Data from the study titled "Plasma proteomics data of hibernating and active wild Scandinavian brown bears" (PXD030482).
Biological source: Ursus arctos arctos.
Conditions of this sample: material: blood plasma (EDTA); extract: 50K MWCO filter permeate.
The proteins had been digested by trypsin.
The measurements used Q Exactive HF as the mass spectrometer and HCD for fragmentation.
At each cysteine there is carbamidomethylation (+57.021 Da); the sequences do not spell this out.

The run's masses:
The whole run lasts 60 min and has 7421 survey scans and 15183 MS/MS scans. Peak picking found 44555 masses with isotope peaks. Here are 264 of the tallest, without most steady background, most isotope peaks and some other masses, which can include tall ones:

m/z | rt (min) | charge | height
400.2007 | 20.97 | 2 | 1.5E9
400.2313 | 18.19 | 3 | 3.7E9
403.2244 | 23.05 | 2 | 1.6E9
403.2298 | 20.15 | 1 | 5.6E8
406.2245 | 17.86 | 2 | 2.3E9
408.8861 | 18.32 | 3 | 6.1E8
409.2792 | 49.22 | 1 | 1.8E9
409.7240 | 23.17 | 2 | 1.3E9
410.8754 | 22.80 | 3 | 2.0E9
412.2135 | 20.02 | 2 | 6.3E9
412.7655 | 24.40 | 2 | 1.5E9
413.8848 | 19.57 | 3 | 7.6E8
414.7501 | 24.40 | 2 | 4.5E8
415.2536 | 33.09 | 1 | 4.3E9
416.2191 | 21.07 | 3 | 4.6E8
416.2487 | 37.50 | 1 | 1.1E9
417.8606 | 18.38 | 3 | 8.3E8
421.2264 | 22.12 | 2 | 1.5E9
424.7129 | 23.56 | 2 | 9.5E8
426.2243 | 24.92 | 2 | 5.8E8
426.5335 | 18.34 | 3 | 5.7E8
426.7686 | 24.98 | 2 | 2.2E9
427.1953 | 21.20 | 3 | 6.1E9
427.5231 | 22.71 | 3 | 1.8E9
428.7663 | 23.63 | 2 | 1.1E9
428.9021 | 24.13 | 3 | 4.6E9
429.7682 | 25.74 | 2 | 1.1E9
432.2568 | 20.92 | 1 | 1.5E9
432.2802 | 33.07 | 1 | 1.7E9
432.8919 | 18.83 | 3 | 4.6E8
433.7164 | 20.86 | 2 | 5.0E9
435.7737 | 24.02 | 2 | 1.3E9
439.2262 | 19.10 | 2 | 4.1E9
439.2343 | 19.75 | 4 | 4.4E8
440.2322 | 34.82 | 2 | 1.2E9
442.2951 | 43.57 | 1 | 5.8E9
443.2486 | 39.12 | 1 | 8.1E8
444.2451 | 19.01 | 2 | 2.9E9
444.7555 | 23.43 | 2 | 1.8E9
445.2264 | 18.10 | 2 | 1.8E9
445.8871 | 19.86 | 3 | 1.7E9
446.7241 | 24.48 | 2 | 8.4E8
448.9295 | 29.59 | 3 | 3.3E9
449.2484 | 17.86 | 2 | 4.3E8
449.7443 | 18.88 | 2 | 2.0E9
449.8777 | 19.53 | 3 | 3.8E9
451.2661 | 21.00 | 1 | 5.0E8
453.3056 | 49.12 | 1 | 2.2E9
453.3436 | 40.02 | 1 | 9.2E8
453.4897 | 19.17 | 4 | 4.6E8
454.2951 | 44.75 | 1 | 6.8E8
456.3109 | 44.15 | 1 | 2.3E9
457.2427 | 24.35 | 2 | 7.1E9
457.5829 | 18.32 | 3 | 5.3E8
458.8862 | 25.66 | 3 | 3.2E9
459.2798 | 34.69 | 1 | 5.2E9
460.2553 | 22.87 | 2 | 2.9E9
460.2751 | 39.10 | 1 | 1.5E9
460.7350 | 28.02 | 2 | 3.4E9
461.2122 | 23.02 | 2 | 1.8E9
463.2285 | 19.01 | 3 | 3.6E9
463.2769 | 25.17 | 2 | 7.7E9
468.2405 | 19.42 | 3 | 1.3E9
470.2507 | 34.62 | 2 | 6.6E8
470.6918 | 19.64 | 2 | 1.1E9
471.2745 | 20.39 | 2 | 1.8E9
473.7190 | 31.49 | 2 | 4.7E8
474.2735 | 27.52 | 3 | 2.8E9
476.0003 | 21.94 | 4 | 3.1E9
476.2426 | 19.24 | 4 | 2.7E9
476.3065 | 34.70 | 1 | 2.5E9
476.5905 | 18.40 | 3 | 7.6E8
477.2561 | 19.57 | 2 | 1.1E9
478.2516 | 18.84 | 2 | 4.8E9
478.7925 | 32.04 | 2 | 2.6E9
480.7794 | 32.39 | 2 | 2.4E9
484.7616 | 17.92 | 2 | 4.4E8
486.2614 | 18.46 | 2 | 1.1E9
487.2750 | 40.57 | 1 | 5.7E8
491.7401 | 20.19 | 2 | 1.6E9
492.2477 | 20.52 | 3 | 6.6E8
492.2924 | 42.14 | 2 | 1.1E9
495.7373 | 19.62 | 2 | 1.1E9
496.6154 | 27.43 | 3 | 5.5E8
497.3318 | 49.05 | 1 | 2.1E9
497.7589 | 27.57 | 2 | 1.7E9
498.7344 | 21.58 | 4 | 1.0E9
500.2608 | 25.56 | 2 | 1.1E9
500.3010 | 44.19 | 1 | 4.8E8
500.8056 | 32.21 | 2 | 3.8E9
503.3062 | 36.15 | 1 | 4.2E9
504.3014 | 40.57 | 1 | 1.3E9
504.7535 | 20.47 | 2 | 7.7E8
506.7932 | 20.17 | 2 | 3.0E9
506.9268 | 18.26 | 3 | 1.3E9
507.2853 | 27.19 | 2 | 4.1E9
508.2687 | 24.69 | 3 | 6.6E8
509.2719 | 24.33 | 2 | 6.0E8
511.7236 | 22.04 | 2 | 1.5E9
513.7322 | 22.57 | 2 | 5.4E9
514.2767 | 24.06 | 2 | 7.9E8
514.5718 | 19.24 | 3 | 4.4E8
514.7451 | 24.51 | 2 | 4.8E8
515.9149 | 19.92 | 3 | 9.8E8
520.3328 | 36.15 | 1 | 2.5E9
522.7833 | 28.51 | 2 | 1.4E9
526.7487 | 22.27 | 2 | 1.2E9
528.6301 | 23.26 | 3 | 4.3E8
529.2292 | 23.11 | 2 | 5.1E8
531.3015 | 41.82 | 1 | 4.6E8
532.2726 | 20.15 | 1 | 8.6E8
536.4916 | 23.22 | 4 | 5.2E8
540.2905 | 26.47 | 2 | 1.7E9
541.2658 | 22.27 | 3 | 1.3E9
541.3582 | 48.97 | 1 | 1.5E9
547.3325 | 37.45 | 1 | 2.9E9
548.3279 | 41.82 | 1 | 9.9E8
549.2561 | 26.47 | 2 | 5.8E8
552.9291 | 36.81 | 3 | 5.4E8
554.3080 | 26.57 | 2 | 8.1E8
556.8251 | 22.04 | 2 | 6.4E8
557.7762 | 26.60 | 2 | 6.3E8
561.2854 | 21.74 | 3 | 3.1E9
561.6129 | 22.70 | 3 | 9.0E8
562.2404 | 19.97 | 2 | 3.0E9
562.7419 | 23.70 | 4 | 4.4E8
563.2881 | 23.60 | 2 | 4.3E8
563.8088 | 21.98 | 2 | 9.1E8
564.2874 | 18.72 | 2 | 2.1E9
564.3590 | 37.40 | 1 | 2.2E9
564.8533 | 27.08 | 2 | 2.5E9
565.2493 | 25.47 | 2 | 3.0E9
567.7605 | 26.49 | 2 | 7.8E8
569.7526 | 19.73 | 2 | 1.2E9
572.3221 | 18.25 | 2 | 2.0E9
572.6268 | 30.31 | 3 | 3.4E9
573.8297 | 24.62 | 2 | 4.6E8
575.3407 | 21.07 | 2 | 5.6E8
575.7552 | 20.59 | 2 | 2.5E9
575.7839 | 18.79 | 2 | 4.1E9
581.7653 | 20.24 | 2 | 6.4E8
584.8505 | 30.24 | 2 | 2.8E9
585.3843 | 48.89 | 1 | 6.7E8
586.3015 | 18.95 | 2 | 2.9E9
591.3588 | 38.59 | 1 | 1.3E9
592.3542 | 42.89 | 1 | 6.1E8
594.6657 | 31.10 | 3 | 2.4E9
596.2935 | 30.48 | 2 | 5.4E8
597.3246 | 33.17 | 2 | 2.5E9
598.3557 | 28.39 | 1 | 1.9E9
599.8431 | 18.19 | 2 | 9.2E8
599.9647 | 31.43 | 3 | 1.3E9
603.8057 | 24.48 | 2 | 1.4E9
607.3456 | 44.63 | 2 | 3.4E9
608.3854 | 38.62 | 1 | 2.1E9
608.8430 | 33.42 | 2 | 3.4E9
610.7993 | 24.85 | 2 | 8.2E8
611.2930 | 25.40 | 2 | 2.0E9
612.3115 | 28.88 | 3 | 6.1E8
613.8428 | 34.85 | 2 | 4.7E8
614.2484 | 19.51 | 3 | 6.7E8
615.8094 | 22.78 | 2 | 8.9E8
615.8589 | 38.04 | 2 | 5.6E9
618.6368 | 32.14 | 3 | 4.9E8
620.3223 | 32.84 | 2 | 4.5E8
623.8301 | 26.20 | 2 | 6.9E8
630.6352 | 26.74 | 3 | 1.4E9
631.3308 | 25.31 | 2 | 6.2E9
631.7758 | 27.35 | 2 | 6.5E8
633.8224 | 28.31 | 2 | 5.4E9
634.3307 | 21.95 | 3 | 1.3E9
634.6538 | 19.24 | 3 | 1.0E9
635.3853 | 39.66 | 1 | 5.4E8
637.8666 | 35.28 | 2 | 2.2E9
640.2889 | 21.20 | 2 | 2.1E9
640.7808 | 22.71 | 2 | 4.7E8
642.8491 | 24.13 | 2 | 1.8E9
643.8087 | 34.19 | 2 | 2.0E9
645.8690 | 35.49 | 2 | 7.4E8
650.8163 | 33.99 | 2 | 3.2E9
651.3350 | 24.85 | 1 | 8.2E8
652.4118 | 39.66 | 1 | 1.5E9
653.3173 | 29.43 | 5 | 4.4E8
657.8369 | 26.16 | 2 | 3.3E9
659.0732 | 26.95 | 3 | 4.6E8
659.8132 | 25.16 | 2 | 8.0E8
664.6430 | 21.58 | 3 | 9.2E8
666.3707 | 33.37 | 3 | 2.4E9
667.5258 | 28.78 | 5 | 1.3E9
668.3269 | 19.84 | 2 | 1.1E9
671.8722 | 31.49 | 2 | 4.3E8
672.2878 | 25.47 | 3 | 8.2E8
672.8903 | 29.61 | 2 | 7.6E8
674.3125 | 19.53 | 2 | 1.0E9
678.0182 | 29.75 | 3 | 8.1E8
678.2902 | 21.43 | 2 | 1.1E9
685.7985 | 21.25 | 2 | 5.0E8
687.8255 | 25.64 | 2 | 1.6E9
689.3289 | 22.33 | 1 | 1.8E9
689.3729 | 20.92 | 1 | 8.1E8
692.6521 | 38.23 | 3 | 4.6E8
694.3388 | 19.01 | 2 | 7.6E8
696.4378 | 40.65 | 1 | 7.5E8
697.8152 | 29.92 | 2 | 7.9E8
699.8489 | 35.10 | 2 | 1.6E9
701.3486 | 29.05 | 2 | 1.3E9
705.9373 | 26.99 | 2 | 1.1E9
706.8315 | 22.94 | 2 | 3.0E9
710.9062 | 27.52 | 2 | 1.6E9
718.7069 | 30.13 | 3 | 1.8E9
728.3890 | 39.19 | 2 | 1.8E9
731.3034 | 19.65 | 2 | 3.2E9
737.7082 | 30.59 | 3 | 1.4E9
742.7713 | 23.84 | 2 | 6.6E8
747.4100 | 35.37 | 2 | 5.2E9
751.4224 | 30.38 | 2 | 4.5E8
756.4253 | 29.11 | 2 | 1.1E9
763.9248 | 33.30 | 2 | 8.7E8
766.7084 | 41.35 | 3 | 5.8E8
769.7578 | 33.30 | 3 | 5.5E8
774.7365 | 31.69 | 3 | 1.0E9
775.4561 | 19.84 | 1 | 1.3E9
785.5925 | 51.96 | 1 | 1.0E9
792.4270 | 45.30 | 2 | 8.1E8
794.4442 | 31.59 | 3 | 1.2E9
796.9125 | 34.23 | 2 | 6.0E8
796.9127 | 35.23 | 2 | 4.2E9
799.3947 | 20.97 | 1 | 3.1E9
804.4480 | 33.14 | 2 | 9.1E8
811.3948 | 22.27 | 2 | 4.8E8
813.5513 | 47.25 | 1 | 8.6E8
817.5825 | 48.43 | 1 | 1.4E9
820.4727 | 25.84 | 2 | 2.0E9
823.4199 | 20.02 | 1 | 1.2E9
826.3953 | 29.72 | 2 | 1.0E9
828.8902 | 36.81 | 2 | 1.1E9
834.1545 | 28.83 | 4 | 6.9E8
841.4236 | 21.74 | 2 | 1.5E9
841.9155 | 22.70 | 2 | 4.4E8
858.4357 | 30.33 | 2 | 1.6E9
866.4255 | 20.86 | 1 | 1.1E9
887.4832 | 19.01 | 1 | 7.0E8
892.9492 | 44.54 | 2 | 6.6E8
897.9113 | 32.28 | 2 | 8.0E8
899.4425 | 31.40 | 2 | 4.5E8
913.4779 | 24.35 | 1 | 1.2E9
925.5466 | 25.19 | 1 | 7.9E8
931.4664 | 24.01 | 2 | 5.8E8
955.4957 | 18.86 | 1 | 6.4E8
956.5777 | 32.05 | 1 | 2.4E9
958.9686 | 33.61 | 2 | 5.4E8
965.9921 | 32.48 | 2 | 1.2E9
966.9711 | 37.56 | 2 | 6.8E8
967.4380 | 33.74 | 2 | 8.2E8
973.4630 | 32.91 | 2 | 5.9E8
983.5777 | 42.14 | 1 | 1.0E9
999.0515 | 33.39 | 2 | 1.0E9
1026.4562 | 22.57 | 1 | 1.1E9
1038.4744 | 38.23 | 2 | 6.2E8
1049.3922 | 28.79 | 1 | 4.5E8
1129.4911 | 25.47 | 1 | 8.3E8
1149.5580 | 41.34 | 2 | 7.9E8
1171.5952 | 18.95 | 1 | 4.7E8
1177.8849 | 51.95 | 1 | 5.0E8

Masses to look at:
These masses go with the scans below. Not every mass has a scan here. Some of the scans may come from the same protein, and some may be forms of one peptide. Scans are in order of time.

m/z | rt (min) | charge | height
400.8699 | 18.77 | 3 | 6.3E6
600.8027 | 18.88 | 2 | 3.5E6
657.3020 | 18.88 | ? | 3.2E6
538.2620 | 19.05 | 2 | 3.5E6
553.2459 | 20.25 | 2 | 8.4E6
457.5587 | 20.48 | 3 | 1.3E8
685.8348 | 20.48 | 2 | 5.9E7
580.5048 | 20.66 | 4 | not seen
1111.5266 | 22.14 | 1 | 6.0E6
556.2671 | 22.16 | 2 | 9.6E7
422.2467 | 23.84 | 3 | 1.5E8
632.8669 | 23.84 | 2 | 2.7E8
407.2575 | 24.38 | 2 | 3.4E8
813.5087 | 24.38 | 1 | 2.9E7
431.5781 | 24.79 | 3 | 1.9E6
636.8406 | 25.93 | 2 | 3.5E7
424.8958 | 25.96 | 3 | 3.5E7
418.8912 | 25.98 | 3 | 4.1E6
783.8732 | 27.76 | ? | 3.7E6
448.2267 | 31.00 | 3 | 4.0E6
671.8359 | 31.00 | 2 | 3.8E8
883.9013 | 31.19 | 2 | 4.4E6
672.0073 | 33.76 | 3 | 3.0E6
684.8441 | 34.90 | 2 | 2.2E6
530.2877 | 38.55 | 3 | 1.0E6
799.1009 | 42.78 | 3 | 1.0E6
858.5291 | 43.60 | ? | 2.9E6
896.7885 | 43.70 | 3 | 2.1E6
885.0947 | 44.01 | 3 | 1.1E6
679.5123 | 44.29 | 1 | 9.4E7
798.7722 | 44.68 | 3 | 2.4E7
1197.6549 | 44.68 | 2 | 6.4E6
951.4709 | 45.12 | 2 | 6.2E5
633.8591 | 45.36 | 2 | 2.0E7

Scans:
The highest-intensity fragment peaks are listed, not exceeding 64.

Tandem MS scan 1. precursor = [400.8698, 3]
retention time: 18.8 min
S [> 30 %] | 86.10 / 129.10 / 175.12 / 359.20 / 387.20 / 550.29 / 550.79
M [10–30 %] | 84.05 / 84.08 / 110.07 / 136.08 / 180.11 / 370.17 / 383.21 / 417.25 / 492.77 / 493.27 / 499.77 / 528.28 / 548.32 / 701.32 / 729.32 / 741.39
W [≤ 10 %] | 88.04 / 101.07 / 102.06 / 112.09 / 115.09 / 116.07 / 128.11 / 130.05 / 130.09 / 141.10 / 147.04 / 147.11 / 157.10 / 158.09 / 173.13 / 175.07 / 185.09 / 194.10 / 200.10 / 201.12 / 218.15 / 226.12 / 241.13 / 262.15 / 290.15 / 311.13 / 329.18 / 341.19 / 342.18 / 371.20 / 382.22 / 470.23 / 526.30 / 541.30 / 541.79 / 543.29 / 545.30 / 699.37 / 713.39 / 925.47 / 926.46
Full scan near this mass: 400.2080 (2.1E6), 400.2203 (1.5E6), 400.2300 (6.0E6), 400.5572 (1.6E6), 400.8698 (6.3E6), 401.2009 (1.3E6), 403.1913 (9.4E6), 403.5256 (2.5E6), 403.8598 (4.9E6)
Ion assignments: 175.12 is y1, 290.15 is y2, 387.20 is y3, 194.10 is y3++, 741.39 is y7, 371.20 is y7++, 499.77 is y9++, 543.29 is y10++, 701.32 is b7, 158.09 is y1-NH3, 370.17 is y3-NH3, 88.04 is a1, 175.07 is a2, 341.19 is int. RPS, 86.10 is imm L/I, 112.09 is imm R-NH3
Interpretation: DSTRPSGIPDR, 99%
From: Ig-like domain-containing protein (A0A452Q966, Ursus americanus)

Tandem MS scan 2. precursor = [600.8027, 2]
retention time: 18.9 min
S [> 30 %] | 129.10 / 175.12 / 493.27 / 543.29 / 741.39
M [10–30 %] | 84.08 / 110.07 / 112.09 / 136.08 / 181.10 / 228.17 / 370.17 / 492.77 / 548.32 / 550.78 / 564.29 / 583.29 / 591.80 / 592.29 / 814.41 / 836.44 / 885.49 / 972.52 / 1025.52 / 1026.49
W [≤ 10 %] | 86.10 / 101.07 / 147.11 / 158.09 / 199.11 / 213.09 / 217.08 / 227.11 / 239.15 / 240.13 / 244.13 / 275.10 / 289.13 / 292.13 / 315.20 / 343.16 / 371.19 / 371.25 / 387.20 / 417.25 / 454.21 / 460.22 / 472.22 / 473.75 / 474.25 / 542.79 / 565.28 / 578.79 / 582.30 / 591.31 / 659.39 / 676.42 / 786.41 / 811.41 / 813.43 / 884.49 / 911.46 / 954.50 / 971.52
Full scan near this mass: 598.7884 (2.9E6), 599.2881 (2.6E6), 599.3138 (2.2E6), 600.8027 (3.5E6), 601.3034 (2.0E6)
The same neutral mass as scan 1, at another charge and at about the same time. Recurring here: that scan's y1, y3, y7, y7++ and y10++.
Ion assignments: 175.12 is y1, 387.20 is y3, 741.39 is y7, 371.19 is y7++, 543.29 is y10++, 460.22 is b4, 814.41 is b8, 911.46 is b9, 1026.49 is b10, 158.09 is y1-NH3, 370.17 is y3-NH3, 786.41 is a8, 591.80 is prec-H2O++, 592.29 is prec-NH3++, 86.10 is imm L/I, 112.09 is imm R-NH3
Interpretation: DSTRPSGIPDR, 95%
From: Ig-like domain-containing protein (A0A452Q966, Ursus americanus)

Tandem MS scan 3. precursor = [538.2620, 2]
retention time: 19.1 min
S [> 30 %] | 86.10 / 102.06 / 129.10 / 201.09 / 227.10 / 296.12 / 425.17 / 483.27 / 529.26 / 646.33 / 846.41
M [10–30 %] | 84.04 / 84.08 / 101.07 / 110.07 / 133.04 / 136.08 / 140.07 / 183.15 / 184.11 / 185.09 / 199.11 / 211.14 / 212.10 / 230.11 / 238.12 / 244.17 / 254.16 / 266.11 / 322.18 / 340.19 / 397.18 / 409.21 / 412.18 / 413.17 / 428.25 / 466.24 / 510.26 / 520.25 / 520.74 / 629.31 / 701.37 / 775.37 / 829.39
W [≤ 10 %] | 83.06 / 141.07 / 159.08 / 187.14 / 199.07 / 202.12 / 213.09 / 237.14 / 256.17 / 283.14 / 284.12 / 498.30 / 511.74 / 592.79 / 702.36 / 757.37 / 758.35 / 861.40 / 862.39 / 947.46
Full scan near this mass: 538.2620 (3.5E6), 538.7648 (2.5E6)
Ion assignments: 483.27 is y4, 646.33 is y5, 775.37 is y6, 947.46 is y8, 230.11 is b2, 846.41 is b7, 466.24 is y4-NH3, 629.31 is y5-NH3, 757.37 is y6-H2O, 758.35 is y6-NH3, 212.10 is b2-H2O, 213.09 is b2-NH3, 283.14 is b3-H2O, 284.12 is b3-NH3, 412.18 is b4-H2O, 413.17 is b4-NH3, 829.39 is b7-NH3, 101.07 is a1, 202.12 is a2, 529.26 is prec-H2O++, 84.04 is imm E-H2O, 102.06 is imm E, 136.08 is imm Y
Interpretation: QTAEYPRPN, 99%
From: Uncharacterized protein LOC103666572 (LOC103666572, A0A384CEH5, Ursus maritimus)

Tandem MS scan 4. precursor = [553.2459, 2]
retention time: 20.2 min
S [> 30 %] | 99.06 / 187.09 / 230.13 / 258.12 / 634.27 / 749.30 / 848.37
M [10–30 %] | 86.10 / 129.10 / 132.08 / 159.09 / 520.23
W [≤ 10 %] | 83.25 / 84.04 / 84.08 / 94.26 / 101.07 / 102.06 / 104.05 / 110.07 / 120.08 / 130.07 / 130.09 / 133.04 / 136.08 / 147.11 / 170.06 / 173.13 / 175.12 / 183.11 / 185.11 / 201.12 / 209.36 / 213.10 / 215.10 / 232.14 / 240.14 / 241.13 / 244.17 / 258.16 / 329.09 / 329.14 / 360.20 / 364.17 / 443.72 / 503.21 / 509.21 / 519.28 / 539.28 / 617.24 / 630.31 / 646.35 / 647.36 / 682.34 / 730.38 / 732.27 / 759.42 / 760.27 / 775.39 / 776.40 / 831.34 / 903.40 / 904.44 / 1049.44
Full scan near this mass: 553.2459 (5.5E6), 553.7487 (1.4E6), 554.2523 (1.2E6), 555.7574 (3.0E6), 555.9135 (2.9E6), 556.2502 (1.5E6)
Ion assignments: 175.12 is y1, 232.14 is y2, 360.20 is y3, 520.23 is y4, 634.27 is y5, 749.30 is y6, 848.37 is y7, 258.12 is b2, 503.21 is y4-NH3, 617.24 is y5-NH3, 732.27 is y6-NH3, 831.34 is y7-NH3, 509.21 is y8-NH3++, 230.13 is a2, 215.10 is int. VN[+0.9840], 329.14 is int. VN[+0.9840]N, 84.04 is imm Q-NH3, 101.07 is imm Q, 133.04 is imm C(cam), 159.09 is imm W
Interpretation: AWVN[+0.9840]NCQGR, 99%
From: Glycosyl hydrolases family 22 (GH22) domain-containing protein (LOC123794798, A0A452SSC5, Ursus americanus)

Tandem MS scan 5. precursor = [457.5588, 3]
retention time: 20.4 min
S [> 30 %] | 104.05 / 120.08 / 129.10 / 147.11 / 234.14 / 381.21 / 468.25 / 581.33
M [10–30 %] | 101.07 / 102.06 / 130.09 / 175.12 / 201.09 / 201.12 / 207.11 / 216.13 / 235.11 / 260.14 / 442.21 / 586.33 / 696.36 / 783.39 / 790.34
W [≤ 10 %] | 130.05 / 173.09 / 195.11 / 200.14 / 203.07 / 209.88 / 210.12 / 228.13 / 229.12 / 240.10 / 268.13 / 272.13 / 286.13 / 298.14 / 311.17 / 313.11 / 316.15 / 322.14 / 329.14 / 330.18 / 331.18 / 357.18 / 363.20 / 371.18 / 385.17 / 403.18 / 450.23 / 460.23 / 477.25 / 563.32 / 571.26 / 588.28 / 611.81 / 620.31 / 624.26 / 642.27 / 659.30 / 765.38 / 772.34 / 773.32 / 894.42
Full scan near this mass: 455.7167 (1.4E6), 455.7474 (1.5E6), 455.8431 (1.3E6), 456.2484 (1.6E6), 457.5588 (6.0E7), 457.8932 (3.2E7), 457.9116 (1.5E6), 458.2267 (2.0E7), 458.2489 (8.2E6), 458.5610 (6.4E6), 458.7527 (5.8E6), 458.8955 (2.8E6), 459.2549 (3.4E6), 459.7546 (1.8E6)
Ion assignments: 147.11 is y1, 234.14 is y2, 381.21 is y3, 468.25 is y4, 581.33 is y5, 696.36 is y6, 783.39 is y7, 620.31 is y11++, 260.14 is b2, 331.18 is b3, 460.23 is b4, 588.28 is b5, 790.34 is b7, 129.10 is y1-H2O, 130.09 is y1-NH3, 216.13 is y2-H2O, 363.20 is y3-H2O, 450.23 is y4-H2O, 563.32 is y5-H2O, 765.38 is y7-H2O, 894.42 is y8-NH3, 611.81 is y11-NH3++, 442.21 is b4-H2O, 571.26 is b5-NH3, 772.34 is b7-H2O, 773.32 is b7-NH3, 173.09 is int. AE-CO, 200.14 is int. KA, 201.09 is int. AE, 201.12 is int. LS, 203.07 is int. SD, 207.11 is int. SF-CO, 229.12 is int. DL, 235.11 is int. SF, 298.14 is int. SDL-H2O, 316.15 is int. SDL, 322.14 is int. SFS, 403.18 is int. SDLS, 101.07 is imm Q, 102.06 is imm E, 104.05 is imm M, 120.08 is imm F
Interpretation: MKAEQSDLSFSK, 99%
From: Beta-2-microglobulin (B2M, A0A452RW07, Ursus americanus)

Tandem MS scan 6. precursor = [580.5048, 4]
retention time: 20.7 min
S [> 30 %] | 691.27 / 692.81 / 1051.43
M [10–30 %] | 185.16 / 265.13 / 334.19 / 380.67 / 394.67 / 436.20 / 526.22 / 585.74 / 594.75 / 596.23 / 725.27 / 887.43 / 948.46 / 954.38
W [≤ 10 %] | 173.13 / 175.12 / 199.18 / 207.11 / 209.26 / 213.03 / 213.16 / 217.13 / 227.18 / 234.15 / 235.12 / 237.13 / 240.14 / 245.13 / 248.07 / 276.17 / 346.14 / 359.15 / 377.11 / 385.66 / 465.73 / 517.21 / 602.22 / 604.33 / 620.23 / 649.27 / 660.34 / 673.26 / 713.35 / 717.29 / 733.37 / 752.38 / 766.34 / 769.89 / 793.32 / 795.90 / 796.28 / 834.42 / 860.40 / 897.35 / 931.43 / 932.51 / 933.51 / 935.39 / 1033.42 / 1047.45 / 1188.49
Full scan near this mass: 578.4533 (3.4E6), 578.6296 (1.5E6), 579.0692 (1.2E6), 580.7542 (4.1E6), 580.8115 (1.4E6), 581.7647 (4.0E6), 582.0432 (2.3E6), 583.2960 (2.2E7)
Ion assignments: 175.12 is y1, 276.17 is y2, 436.20 is y3, 596.23 is y4, 725.27 is y5, 897.35 is y7, 954.38 is y8, 1051.43 is y9, 526.22 is y9++, 1188.49 is y10, 594.75 is y10++, 692.81 is y12++, 766.34 is y13++, 248.07 is b2, 377.11 is b3, 620.23 is b5, 691.27 is b6, 346.14 is b6++, 394.67 is b7++, 935.39 is b8, 1033.42 is y9-H2O, 517.21 is y9-H2O++, 585.74 is y10-H2O++, 602.22 is b5-H2O, 673.26 is b6-H2O, 385.66 is b7-H2O++, 217.13 is int. PF-CO, 235.12 is int. HP, 237.13 is int. VH, 245.13 is int. PF, 334.19 is int. PVH
Interpretation: SCEKDAPFPVHPGTAECCTR, 99%
From: Vitamin D-binding protein (GC, A0A452TH18, Ursus maritimus)

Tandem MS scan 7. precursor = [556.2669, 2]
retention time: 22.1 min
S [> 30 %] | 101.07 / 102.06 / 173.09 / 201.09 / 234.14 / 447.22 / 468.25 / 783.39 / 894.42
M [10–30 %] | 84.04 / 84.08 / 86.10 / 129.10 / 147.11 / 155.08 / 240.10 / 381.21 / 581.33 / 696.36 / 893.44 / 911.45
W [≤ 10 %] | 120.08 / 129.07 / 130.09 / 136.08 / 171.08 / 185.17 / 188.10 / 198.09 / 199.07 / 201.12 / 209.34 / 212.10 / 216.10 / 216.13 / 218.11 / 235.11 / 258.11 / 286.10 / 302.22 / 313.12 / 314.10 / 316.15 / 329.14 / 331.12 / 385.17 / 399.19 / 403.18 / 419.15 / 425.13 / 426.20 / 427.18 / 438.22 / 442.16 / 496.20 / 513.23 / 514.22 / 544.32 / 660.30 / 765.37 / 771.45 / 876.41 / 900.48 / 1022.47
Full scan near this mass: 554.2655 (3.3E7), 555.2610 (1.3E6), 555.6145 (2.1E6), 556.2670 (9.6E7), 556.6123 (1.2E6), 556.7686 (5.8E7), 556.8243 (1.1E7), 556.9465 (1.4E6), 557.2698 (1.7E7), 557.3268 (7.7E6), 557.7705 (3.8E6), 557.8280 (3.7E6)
Against scan 5, this peptide measures about 259.14 Da lighter. Recurring here: that scan's y1, y2, y3, y4, y5, y6 and y7. Moved by the same mass: scan 5's b4 to 201.09 (b2 here), b5 to 329.14 (b3 here).
Ion assignments: 147.11 is y1, 234.14 is y2, 381.21 is y3, 468.25 is y4, 581.33 is y5, 696.36 is y6, 783.39 is y7, 911.45 is y8, 201.09 is b2, 329.14 is b3, 129.10 is y1-H2O, 130.09 is y1-NH3, 216.13 is y2-H2O, 893.44 is y8-H2O, 894.42 is y8-NH3, 447.22 is y8-H2O++, 1022.47 is y9-H2O, 173.09 is a2, 188.10 is int. QS-CO, 198.09 is int. QS-H2O, 201.12 is int. LS, 216.10 is int. QS, 235.11 is int. SF, 240.10 is int. EQ-H2O, 258.11 is int. EQ, 313.12 is int. QSD-H2O, 316.15 is int. SDL, 331.12 is int. QSD, 403.18 is int. SDLS, 84.04 is imm E-H2O, 84.08 is imm K-NH3, 86.10 is imm L/I, 101.07 is imm Q, 102.06 is imm E, 120.08 is imm F
Interpretation: AEQSDLSFSK, 99%
From: Beta-2-microglobulin (B2M, A0A452RW07, Ursus americanus)

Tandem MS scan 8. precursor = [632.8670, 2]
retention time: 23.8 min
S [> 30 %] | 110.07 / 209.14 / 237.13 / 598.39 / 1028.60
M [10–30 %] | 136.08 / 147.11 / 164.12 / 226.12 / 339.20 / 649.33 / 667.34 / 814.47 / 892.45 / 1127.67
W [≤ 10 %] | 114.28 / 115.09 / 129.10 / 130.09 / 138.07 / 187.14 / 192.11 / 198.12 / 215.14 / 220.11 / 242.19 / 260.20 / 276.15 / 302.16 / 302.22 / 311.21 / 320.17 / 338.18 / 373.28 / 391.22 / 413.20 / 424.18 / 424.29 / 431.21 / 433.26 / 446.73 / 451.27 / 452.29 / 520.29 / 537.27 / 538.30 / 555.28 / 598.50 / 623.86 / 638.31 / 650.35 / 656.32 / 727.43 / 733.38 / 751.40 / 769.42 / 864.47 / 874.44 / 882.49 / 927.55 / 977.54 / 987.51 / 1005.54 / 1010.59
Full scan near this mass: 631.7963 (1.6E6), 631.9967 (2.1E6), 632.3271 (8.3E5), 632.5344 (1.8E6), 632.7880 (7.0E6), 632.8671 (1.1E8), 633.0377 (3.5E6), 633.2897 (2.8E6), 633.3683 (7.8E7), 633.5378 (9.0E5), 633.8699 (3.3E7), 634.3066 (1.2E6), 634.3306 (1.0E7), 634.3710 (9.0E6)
Ion assignments: 147.11 is y1, 260.20 is y2, 373.28 is y3, 598.39 is y5, 727.43 is y6, 814.47 is y7, 927.55 is y8, 1028.60 is y9, 1127.67 is y10, 237.13 is b2, 338.18 is b3, 451.27 is b4, 538.30 is b5, 667.34 is b6, 892.45 is b8, 446.73 is b8++, 1005.54 is b9, 129.10 is y1-H2O, 130.09 is y1-NH3, 242.19 is y2-H2O, 1010.59 is y9-H2O, 320.17 is b3-H2O, 433.26 is b4-H2O, 520.29 is b5-H2O, 649.33 is b6-H2O, 874.44 is b8-H2O, 209.14 is a2, 977.54 is a9, 623.86 is prec-H2O++, 187.14 is int. TL-CO, 198.12 is int. PQ-CO, 215.14 is int. TL, 226.12 is int. PQ, 339.20 is int. PQI, 431.21 is int. TLSE, 452.29 is int. PQII, 110.07 is imm H
Interpretation: HVTLSEPQIIK, 99%
From: Beta-2-microglobulin (B2M, A0A452RW07, Ursus americanus)

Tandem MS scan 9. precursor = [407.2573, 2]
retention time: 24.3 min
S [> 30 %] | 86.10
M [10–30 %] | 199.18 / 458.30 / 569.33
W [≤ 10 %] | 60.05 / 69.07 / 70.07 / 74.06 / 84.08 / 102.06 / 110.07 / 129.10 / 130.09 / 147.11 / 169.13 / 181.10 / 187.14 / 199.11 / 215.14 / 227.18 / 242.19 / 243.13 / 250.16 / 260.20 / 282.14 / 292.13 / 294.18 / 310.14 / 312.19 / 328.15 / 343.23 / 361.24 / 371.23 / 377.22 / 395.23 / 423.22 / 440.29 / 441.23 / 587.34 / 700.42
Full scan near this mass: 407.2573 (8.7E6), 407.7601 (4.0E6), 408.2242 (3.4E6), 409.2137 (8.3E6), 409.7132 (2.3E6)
Ion assignments: 147.11 is y1, 260.20 is y2, 361.24 is y3, 458.30 is y4, 587.34 is y5, 700.42 is y6, 227.18 is b2, 129.10 is y1-H2O, 130.09 is y1-NH3, 242.19 is y2-H2O, 343.23 is y3-H2O, 440.29 is y4-H2O, 569.33 is y5-H2O, 199.18 is a2, 181.10 is int. PT-H2O, 187.14 is int. TL-CO, 199.11 is int. PT, 215.14 is int. TL, 243.13 is int. LE, 294.18 is int. PTL-H2O, 310.14 is int. EPT-H2O, 312.19 is int. PTL, 328.15 is int. EPT, 441.23 is int. LEPT, 70.07 is imm P, 74.06 is imm T, 84.08 is imm K-NH3, 86.10 is imm L/I, 102.06 is imm E
Interpretation: ILEPTLK, 99%
From: Vitamin D-binding protein (GC, A0A452TH18, Ursus maritimus)

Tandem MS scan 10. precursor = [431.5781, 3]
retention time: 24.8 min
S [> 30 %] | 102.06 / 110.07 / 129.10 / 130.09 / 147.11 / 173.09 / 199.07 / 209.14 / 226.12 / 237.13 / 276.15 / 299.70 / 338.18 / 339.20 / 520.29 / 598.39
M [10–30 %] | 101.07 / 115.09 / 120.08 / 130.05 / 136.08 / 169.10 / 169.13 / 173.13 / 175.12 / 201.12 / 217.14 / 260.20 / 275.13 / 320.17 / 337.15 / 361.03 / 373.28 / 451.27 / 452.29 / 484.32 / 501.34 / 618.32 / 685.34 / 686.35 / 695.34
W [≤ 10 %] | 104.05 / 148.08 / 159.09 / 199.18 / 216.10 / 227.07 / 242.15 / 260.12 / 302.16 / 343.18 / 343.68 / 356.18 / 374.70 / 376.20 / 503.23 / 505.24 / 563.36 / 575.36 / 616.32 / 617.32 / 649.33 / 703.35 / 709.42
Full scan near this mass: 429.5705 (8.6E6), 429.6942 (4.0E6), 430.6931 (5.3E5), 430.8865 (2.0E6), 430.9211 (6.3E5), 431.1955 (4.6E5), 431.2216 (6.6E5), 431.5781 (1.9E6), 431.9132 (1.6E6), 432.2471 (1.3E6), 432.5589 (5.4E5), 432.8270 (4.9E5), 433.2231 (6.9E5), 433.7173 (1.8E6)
Compared with scan 8, this peptide measures about 27.99 Da heavier. The peaks in common include scan 8's b2, b3, b4, y1, y2, y3 and y5. Shifted by that mass: that scan's b6 to 695.34.
Ion assignments: 147.11 is y1, 260.20 is y2, 373.28 is y3, 501.34 is y4, 598.39 is y5, 299.70 is y5++, 237.13 is b2, 338.18 is b3, 451.27 is b4, 695.34 is b6, 129.10 is y1-H2O, 130.09 is y1-NH3, 484.32 is y4-NH3, 709.42 is y6-H2O, 520.29 is y9-NH3++, 320.17 is b3-H2O, 209.14 is a2, 173.13 is int. VT-CO, 201.12 is int. VT, 226.12 is int. PQ, 242.15 is int. QI, 339.20 is int. PQI, 452.29 is int. PQII, 101.07 is imm Q, 102.06 is imm E, 110.07 is imm H
Interpretation: HVTLS[+27.9949]EPQIIK, 85%
From: Beta-2-microglobulin (B2M, A0A452RW07, Ursus americanus)

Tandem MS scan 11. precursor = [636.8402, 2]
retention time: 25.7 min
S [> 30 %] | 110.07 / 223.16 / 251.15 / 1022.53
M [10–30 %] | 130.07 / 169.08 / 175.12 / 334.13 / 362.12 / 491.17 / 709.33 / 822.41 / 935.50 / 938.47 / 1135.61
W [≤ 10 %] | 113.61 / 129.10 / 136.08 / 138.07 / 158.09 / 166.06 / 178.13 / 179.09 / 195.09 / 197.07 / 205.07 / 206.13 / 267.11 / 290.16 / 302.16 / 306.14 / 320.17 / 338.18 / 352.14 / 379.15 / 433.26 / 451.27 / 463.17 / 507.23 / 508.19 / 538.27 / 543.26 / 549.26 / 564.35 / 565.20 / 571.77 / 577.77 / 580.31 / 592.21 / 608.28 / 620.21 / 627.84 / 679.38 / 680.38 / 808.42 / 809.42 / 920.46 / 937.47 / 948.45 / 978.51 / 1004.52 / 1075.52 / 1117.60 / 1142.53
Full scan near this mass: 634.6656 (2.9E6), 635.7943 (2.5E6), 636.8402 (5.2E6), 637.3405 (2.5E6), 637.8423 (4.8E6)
Ion assignments: 175.12 is y1, 507.23 is y4, 608.28 is y5, 709.33 is y6, 822.41 is y7, 935.50 is y8, 1022.53 is y9, 1135.61 is y10, 251.15 is b2, 338.18 is b3, 451.27 is b4, 564.35 is b5, 158.09 is y1-NH3, 1004.52 is y9-H2O, 1117.60 is y10-H2O, 320.17 is b3-H2O, 433.26 is b4-H2O, 223.16 is a2, 627.84 is prec-H2O++, 110.07 is imm H
Interpretation: HLSLLTTMSNR, 99%
From: Vitamin D-binding protein (GC, A0A452TH18, Ursus maritimus)

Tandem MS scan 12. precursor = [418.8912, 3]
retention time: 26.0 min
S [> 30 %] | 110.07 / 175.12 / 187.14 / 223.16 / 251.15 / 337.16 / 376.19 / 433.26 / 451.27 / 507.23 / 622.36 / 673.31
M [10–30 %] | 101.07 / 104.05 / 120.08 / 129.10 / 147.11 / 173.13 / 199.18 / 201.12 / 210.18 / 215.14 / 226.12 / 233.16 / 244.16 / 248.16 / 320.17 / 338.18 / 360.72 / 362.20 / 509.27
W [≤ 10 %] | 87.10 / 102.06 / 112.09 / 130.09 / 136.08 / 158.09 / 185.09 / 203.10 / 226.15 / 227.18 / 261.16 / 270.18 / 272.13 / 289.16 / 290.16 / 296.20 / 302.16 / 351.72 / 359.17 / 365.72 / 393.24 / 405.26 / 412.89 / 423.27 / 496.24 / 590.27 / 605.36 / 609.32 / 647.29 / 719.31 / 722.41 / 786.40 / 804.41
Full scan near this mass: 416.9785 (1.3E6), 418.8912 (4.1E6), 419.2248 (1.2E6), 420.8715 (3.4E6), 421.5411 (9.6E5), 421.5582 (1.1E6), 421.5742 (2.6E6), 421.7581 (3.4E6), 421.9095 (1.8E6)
Compared with scan 11, the neutral mass is about 18.01 Da lighter. The peaks in common include that scan's b2, b3, b4, y1 and y4. Shifted by that mass: that scan's y5 to 590.27, y7 to 804.41.
Ion assignments: 175.12 is y1, 289.16 is y2, 376.19 is y3, 507.23 is y4, 590.27 is y5, 804.41 is y7, 251.15 is b2, 338.18 is b3, 451.27 is b4, 158.09 is y1-NH3, 272.13 is y2-NH3, 359.17 is y3-NH3, 673.31 is y6-H2O, 337.16 is y6-H2O++, 786.40 is y7-H2O, 320.17 is b3-H2O, 433.26 is b4-H2O, 365.72 is b7-H2O++, 223.16 is a2, 423.27 is a4, 412.89 is prec-H2O+++, 173.13 is int. LS-CO, 185.09 is int. TT[-18.0106], 187.14 is int. LT-CO, 199.18 is int. LL-CO, 201.12 is int. LS, 215.14 is int. LT, 227.18 is int. LL, 104.05 is imm M, 110.07 is imm H, 112.09 is imm R-NH3
Interpretation: HLSLLTT[-18.0106]MSNR, 75%; else HLSLLT[-18.0106]TMSNR, 15%
Too few site-determining ions to place the modification firmly.
From: Vitamin D-binding protein (GC, A0A452TH18, Ursus maritimus)

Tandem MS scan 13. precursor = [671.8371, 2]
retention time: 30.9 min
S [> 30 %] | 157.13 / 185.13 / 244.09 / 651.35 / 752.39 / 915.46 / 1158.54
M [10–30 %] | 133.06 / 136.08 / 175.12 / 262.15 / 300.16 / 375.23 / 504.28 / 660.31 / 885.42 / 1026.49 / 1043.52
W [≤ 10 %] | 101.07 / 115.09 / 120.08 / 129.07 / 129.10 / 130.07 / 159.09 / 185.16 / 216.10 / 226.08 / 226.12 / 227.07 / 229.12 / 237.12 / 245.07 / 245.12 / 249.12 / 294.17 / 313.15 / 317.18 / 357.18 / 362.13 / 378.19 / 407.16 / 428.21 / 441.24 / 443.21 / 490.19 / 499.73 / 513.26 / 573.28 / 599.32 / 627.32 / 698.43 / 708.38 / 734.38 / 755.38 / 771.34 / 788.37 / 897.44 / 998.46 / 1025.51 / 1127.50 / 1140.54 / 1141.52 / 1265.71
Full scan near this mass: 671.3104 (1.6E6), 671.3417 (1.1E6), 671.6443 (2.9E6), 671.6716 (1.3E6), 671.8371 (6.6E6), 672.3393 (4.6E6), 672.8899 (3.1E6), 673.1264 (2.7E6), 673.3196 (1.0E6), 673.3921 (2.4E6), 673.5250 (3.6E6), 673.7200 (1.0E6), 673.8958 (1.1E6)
Ion assignments: 175.12 is y1, 262.15 is y2, 375.23 is y3, 504.28 is y4, 651.35 is y5, 752.39 is y6, 915.46 is y7, 1043.52 is y8, 1158.54 is y9, 185.13 is b2, 300.16 is b3, 428.21 is b4, 734.38 is y6-H2O, 897.44 is y7-H2O, 1025.51 is y8-H2O, 1026.49 is y8-NH3, 513.26 is y8-H2O++, 1140.54 is y9-H2O, 1141.52 is y9-NH3, 627.32 is y10-H2O++, 157.13 is a2, 216.10 is int. DQ-CO, 229.12 is int. ID, 244.09 is int. DQ, 249.12 is int. TF, 357.18 is int. IDQ, 407.16 is int. DQY, 101.07 is imm Q, 120.08 is imm F, 136.08 is imm Y
Interpretation: AIDQYTFELSR, 99%
From: Vitamin D-binding protein (GC, A0A452TH18, Ursus maritimus)

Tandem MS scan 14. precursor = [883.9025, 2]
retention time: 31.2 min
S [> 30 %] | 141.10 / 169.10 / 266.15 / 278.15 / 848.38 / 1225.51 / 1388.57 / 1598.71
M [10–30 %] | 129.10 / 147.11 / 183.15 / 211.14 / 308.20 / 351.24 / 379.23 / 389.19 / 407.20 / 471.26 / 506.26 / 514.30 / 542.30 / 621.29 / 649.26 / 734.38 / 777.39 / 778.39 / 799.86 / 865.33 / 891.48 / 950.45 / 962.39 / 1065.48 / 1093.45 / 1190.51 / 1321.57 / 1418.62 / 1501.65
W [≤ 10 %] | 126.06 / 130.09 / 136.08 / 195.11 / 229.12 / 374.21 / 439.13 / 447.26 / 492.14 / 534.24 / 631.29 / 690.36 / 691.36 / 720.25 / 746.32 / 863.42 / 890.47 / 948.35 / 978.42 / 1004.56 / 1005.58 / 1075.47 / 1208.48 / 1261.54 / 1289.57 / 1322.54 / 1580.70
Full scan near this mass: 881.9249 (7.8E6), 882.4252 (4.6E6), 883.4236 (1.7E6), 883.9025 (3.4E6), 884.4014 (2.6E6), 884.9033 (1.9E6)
Ion assignments: 147.11 is y1, 278.15 is y2, 407.20 is y3, 506.26 is y4, 621.29 is y5, 734.38 is y6, 863.42 is y7, 950.45 is y8, 1065.48 is y9, 1225.51 is y10, 1388.57 is y11, 1501.65 is y12, 1598.71 is y13, 799.86 is y13++, 848.38 is y14++, 169.10 is b2, 266.15 is b3, 379.23 is b4, 542.30 is b5, 1261.54 is b11, 129.10 is y1-H2O, 130.09 is y1-NH3, 389.19 is y3-H2O, 1208.48 is y10-NH3, 1580.70 is y13-H2O, 141.10 is a2, 351.24 is a4, 514.30 is a5, 183.15 is int. PL-CO, 195.11 is int. PP, 211.14 is int. PL, 229.12 is int. ID, 308.20 is int. PPL, 374.21 is int. PLY, 439.13 is int. YCD, 471.26 is int. PPLY, 492.14 is int. CDSE, 534.24 is int. PLYC, 631.29 is int. PPLYC, 649.26 is int. PLYCD, 746.32 is int. PPLYCD, 136.08 is imm Y
Interpretation: APPLYCDSEIDVEMK, 99%
From: Vitamin D-binding protein (GC, A0A452TH18, Ursus maritimus)

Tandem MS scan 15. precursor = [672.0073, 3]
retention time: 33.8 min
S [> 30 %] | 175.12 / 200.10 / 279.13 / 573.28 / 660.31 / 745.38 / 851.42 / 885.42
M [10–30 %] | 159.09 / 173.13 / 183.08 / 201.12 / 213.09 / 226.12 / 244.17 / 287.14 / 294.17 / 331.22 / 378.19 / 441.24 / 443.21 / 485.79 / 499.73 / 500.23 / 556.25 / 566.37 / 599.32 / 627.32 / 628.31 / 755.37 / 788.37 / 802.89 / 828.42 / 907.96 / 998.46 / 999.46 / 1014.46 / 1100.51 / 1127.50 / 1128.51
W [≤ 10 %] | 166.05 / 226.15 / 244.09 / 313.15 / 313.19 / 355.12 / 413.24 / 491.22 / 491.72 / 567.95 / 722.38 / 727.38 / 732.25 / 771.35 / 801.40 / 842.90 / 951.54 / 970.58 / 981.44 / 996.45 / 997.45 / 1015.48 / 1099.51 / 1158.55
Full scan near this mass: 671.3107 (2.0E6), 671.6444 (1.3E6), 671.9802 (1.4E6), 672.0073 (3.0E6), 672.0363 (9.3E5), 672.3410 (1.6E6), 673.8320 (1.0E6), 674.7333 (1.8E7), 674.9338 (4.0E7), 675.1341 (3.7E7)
Ion assignments: 175.12 is y1, 331.22 is y2, 970.58 is y8, 485.79 is y8++, 745.38 is y13++, 802.89 is y14++, 851.42 is y15++, 567.95 is y15+++, 907.96 is y16++, 200.10 is b2, 313.19 is b3, 842.90 is y15-NH3++, 183.08 is b2-NH3
Interpretation: AQLPDAS[+27.9949]SMDLQGLIDRR, 20%; else AQLPDASS[+27.9949]MDLQGLIDRR, 20%
Too few site-determining ions to place the modification firmly.
From: Vitamin D-binding protein (GC, A0A452TH18, Ursus maritimus), if the peptide is right

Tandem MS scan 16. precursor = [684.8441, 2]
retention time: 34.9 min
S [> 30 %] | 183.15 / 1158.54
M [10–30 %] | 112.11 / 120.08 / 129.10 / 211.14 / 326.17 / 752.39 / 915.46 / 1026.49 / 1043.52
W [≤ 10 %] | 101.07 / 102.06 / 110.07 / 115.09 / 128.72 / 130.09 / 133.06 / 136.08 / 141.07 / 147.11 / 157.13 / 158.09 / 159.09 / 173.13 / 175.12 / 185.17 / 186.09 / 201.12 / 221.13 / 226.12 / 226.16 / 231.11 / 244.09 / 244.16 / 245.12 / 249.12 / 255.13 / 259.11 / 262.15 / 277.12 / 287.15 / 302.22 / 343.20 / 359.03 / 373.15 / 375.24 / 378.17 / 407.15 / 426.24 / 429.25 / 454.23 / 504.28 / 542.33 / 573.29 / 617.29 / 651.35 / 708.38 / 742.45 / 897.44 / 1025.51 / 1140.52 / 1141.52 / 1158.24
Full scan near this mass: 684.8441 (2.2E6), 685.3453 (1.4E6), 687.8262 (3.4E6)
Against scan 13, this peptide measures about 26.01 Da heavier. The peaks in common include scan 13's y2, y3, y4, y5, y6, y7, y8 and y9. Shifted by that mass: scan 13's b2 to 211.14, b3 to 326.17, b4 to 454.23.
Ion assignments: 175.12 is y1, 262.15 is y2, 375.24 is y3, 504.28 is y4, 651.35 is y5, 752.39 is y6, 915.46 is y7, 1043.52 is y8, 1158.54 is y9, 211.14 is b2, 326.17 is b3, 454.23 is b4, 617.29 is b5, 158.09 is y1-NH3, 245.12 is y2-NH3, 897.44 is y7-H2O, 1025.51 is y8-H2O, 1026.49 is y8-NH3, 1141.52 is y9-NH3, 183.15 is a2, 426.24 is a4, 173.13 is int. LS-CO, 201.12 is int. LS, 221.13 is int. TF-CO, 231.11 is int. TF-H2O, 244.09 is int. DQ, 249.12 is int. TF, 259.11 is int. FE-H2O, 277.12 is int. FE, 378.17 is int. TFE, 407.15 is int. DQY, 101.07 is imm Q, 102.06 is imm E, 120.08 is imm F, 136.08 is imm Y
Interpretation: [+26.0157]-AIDQYTFELSR, 65%
From: Vitamin D-binding protein (GC, A0A452TH18, Ursus maritimus), if the peptide is right

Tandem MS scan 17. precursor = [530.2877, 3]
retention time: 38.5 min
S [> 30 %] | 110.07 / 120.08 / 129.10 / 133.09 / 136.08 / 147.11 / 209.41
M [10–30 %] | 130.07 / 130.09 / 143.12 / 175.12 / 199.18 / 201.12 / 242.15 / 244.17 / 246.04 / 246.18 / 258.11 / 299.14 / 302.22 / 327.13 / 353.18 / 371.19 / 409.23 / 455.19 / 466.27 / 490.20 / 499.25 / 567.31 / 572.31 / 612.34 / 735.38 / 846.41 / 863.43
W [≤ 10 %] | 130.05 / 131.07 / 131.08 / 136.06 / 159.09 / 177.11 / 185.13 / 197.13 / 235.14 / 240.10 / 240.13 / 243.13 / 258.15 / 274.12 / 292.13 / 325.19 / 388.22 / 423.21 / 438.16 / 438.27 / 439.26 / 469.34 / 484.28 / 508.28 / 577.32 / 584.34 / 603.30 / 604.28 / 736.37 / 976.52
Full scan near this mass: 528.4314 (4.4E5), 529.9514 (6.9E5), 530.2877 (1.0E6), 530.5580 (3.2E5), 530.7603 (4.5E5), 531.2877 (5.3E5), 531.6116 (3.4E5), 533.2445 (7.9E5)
Ion assignments: 147.11 is y1, 246.18 is y2, 572.31 is y4, 735.38 is y5, 863.43 is y6, 976.52 is y7, 242.15 is b3, 371.19 is b4, 499.25 is b5, 612.34 is b6, 129.10 is y1-H2O, 130.09 is y1-NH3, 846.41 is y6-NH3, 353.18 is b4-H2O, 455.19 is int. QYY, 490.20 is int. YYY, 136.08 is imm Y
Interpretation: AGIEQLIQYYYVK as its M+1 isotope, 99%
From: Apolipoprotein F (APOF, A0A452SQD5, Ursus americanus)

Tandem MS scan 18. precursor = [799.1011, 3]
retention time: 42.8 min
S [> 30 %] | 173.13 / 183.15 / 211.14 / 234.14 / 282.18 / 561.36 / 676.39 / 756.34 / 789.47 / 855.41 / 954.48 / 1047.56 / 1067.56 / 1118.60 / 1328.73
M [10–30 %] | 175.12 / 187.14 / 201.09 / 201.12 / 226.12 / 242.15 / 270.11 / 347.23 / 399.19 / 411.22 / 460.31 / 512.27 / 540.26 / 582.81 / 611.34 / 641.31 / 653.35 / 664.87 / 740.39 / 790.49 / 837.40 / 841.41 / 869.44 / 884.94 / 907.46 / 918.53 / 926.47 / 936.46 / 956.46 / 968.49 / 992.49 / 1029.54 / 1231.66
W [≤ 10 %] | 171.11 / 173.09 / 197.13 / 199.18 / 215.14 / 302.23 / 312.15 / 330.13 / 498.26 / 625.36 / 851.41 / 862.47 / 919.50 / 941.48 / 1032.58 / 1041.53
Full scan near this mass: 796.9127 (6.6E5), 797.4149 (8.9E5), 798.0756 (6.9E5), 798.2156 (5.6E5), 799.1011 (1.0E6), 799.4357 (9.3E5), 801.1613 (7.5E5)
Ion assignments: 234.14 is y2, 347.23 is y3, 460.31 is y4, 561.36 is y5, 676.39 is y6, 789.47 is y7, 918.53 is y8, 1047.56 is y9, 1118.60 is y10, 1231.66 is y11, 1328.73 is y12, 664.87 is y12++, 197.13 is b2, 498.26 is b5, 611.34 is b6, 740.39 is b7, 855.41 is b8, 954.48 is b9, 1067.56 is b10, 1029.54 is y9-H2O, 837.40 is b8-H2O, 936.46 is b9-H2O, 173.09 is int. TA, 173.13 is int. LS-CO, 183.15 is int. LP-CO, 187.14 is int. TI-CO, 201.09 is int. AE, 201.12 is int. LS, 211.14 is int. LP, 215.14 is int. TI, 282.18 is int. PLA, 330.13 is int. AEE, 399.19 is int. PTAE, 411.22 is int. PLAE, 512.27 is int. PTAEL, 540.26 is int. PLAEE, 641.31 is int. PTAELE, 653.35 is int. PLAEEI
Interpretation: VPTAELEDVLPLAEEIN[+0.9840]TILSK, 99%
From: Vitamin D-binding protein (GC, A0A452TH18, Ursus maritimus)

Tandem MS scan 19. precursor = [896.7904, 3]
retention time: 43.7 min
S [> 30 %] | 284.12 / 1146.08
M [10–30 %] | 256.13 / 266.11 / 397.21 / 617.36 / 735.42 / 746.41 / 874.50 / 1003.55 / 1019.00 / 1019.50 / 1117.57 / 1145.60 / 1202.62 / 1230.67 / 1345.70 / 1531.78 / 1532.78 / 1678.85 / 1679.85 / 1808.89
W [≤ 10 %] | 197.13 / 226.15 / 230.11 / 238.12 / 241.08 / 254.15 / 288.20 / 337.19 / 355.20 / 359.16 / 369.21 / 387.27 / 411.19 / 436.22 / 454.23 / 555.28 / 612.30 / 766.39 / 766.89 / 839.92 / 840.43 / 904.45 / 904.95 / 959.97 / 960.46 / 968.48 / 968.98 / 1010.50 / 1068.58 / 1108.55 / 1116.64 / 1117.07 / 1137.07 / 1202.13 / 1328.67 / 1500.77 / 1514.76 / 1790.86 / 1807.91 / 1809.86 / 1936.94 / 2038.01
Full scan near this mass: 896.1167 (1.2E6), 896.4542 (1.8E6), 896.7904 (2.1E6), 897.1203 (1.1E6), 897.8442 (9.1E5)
Ion assignments: none
Interpretation: none found

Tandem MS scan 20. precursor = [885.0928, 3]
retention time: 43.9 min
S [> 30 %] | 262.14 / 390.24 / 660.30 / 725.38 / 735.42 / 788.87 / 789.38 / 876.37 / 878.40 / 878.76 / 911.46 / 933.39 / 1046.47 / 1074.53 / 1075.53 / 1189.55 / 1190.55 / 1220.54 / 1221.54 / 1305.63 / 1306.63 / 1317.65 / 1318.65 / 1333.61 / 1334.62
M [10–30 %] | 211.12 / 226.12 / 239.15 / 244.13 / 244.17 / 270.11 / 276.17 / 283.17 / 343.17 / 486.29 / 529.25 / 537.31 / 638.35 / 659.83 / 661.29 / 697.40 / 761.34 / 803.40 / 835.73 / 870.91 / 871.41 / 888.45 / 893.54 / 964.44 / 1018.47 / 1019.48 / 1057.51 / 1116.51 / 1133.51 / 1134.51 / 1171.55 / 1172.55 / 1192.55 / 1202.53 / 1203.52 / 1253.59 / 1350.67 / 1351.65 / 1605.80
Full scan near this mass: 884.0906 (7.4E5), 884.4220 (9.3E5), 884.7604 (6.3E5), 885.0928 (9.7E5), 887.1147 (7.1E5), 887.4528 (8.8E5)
Ion assignments: 1075.53 is y10, 789.38 is b15++, 1253.59 is b24++, 1057.51 is y10-H2O, 1317.65 is b12-NH3, 878.76 is prec-H2O+++, 1318.65 is b12-NH3 iso1
Interpretation: VEFLECSAKGGRGDAGSAN[+0.9840]IQDLEK as its M+1 isotope, 25%; else VEFLECSAKGGRGDAGSANIQ[+0.9840]DLEK as its M+1 isotope, 10%
From: Serotransferrin (LOC103679015, A0A8M1GDF9, Ursus maritimus), if the peptide is right

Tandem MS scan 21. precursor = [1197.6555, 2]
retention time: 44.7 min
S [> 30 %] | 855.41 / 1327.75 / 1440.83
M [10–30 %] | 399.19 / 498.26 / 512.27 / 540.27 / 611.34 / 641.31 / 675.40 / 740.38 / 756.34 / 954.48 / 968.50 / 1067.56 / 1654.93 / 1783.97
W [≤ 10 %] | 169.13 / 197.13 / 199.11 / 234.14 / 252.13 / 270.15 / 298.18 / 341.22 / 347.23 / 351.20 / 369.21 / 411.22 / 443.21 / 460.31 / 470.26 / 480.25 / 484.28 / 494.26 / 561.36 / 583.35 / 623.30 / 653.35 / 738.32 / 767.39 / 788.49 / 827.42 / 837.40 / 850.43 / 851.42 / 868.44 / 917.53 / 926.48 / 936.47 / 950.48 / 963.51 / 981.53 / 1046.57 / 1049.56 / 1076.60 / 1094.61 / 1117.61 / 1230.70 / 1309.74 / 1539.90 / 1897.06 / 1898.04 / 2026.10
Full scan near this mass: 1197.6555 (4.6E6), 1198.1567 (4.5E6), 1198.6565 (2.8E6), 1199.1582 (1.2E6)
Relative to scan 18, the neutral mass is about 0.99 Da lighter. Recurring here: that scan's b7, b8, b9, b10, y2, y3, y4 and y5. Shifted by that mass: scan 18's y6 to 675.40, y7 to 788.49, y8 to 917.53, y9 to 1046.57, y10 to 1117.61.
Ion assignments: 234.14 is y2, 347.23 is y3, 460.31 is y4, 561.36 is y5, 675.40 is y6, 788.49 is y7, 917.53 is y8, 1046.57 is y9, 1117.61 is y10, 1230.70 is y11, 1327.75 is y12, 1440.83 is y13, 1539.90 is y14, 1654.93 is y15, 1783.97 is y16, 1897.06 is y17, 2026.10 is y18, 197.13 is b2, 298.18 is b3, 369.21 is b4, 498.26 is b5, 611.34 is b6, 740.38 is b7, 855.41 is b8, 954.48 is b9, 1067.56 is b10, 1309.74 is y12-H2O, 351.20 is b4-H2O, 480.25 is b5-H2O, 837.40 is b8-H2O, 936.47 is b9-H2O, 1049.56 is b10-H2O, 169.13 is a2, 341.22 is a4, 470.26 is a5, 583.35 is a6, 827.42 is a8, 926.48 is a9, 199.11 is int. PT, 252.13 is int. PTA-H2O, 270.15 is int. PTA, 399.19 is int. PTAE, 411.22 is int. PLAE, 443.21 is int. AELE, 512.27 is int. PTAEL, 540.27 is int. PLAEE, 641.31 is int. PTAELE, 653.35 is int. PLAEEI
Interpretation: VPTAELEDVLPLAEEINTILSK, 99%
From: Vitamin D-binding protein (GC, A0A452TH18, Ursus maritimus)

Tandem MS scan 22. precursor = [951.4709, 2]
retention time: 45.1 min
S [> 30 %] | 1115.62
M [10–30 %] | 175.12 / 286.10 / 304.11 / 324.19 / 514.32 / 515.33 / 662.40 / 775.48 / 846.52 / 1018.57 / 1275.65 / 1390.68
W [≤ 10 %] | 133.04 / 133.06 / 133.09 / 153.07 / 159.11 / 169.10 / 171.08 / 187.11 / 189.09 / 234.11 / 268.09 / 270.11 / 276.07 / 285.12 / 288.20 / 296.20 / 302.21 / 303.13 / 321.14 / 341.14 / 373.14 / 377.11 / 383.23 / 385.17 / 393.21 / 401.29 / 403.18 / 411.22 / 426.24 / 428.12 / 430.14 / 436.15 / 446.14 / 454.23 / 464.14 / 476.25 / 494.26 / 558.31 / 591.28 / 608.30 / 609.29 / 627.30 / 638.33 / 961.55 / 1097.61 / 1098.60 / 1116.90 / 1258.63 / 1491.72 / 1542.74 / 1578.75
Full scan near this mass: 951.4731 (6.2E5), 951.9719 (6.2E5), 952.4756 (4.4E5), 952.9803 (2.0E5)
Ion assignments: 175.12 is y1, 288.20 is y2, 401.29 is y3, 515.33 is y4, 662.40 is y5, 775.48 is y6, 846.52 is y7, 961.55 is y8, 1018.57 is y9, 1115.62 is y10, 558.31 is y10++, 1275.65 is y11, 638.33 is y11++, 1390.68 is y12, 1491.72 is y13, 1578.75 is y14, 324.19 is b3, 411.22 is b4, 627.30 is b6, 1097.61 is y10-H2O, 1098.60 is y10-NH3, 1258.63 is y11-NH3, 393.21 is b4-H2O, 494.26 is b5-H2O, 609.29 is b6-H2O, 296.20 is a3, 383.23 is a4, 159.11 is int. VS-CO, 169.10 is int. VS-H2O, 171.08 is int. ST-H2O, 187.11 is int. VS, 189.09 is int. ST, 270.11 is int. PGD, 276.07 is int. DC, 286.10 is int. STD-H2O, 304.11 is int. STD, 341.14 is int. PGDA, 377.11 is int. TDC, 403.18 is int. VSTD, 430.14 is int. DCPG, 454.23 is int. PGDAL, 464.14 is int. STDC, 133.04 is imm C(cam)
Interpretation: [-17.0265]-QLVSTDCPGDALFNLLR, 99%
From: Peptidoglycan recognition protein 2 (PGLYRP2, A0A452SWB4, Ursus americanus)

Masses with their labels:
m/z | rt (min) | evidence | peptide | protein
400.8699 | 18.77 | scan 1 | DSTRPSGIPDR | Ig-like domain-containing protein (A0A452Q966)
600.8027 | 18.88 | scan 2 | DSTRPSGIPDR | Ig-like domain-containing protein (A0A452Q966)
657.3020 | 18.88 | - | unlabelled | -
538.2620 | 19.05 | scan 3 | QTAEYPRPN | Uncharacterized protein LOC103666572 (A0A384CEH5)
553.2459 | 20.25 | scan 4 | AWVN[+0.9840]NCQGR | Glycosyl hydrolases family 22 (GH22) domain-containing protein (A0A452SSC5)
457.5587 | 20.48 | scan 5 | MKAEQSDLSFSK | B2M
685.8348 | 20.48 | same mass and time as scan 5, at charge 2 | MKAEQSDLSFSK | B2M
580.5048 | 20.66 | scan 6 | SCEKDAPFPVHPGTAECCTR | Vitamin D-binding protein (A0A452TH18)
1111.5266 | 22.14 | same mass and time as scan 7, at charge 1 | AEQSDLSFSK | B2M
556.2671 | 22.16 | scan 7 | AEQSDLSFSK | B2M
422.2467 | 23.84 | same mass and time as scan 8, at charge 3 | HVTLSEPQIIK | B2M
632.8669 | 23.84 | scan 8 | HVTLSEPQIIK | B2M
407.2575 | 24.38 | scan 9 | ILEPTLK | Vitamin D-binding protein (A0A452TH18)
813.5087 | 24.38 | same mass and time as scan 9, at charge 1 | ILEPTLK | Vitamin D-binding protein (A0A452TH18)
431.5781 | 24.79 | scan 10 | HVTLS[+27.9949]EPQIIK | B2M
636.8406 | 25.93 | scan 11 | HLSLLTTMSNR | Vitamin D-binding protein (A0A452TH18)
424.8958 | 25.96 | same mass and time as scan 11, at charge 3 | HLSLLTTMSNR | Vitamin D-binding protein (A0A452TH18)
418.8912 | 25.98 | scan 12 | HLSLLTT[-18.0106]MSNR (site uncertain) | Vitamin D-binding protein (A0A452TH18)
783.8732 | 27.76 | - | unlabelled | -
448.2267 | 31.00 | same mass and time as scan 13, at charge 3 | AIDQYTFELSR | Vitamin D-binding protein (A0A452TH18)
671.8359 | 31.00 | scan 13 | AIDQYTFELSR | Vitamin D-binding protein (A0A452TH18)
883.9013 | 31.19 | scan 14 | APPLYCDSEIDVEMK | Vitamin D-binding protein (A0A452TH18)
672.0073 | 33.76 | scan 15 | AQLPDAS[+27.9949]SMDLQGLIDRR (only a guess) | Vitamin D-binding protein (A0A452TH18), if the peptide is right
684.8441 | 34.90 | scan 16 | [+26.0157]-AIDQYTFELSR (uncertain) | Vitamin D-binding protein (A0A452TH18), if the peptide is right
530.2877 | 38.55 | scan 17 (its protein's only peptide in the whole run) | AGIEQLIQYYYVK as its M+1 isotope | APOF (rests on one peptide)
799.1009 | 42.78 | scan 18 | VPTAELEDVLPLAEEIN[+0.9840]TILSK | Vitamin D-binding protein (A0A452TH18)
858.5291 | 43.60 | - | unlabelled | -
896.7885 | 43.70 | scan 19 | unlabelled | -
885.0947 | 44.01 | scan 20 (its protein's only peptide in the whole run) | VEFLECSAKGGRGDAGSAN[+0.9840]IQDLEK as its M+1 isotope (only a guess) | Serotransferrin (A0A8M1GDF9), if the peptide is right (rests on one peptide)
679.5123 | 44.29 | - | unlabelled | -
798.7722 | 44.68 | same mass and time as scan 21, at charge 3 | VPTAELEDVLPLAEEINTILSK | Vitamin D-binding protein (A0A452TH18)
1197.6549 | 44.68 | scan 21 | VPTAELEDVLPLAEEINTILSK | Vitamin D-binding protein (A0A452TH18)
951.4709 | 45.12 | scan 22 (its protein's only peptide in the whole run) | [-17.0265]-QLVSTDCPGDALFNLLR | PGLYRP2 (rests on one peptide)
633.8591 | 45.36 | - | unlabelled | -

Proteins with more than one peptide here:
- Scans 5, 7, 8 and 10: 3 peptides of Beta-2-microglobulin (B2M, A0A452RW07, Ursus americanus). These scans cover residues 66-77 and 103-113 of its 118 residues.
- Scans 6, 9, 11, 12, 13, 14, 18 and 21: 6 peptides of Vitamin D-binding protein (GC, A0A452TH18, Ursus maritimus). These scans cover residues 182-201, 295-305, 330-351, 429-439, 451-457 and 544-558 of its 561 residues. Scans 15 and 16 may belong here too.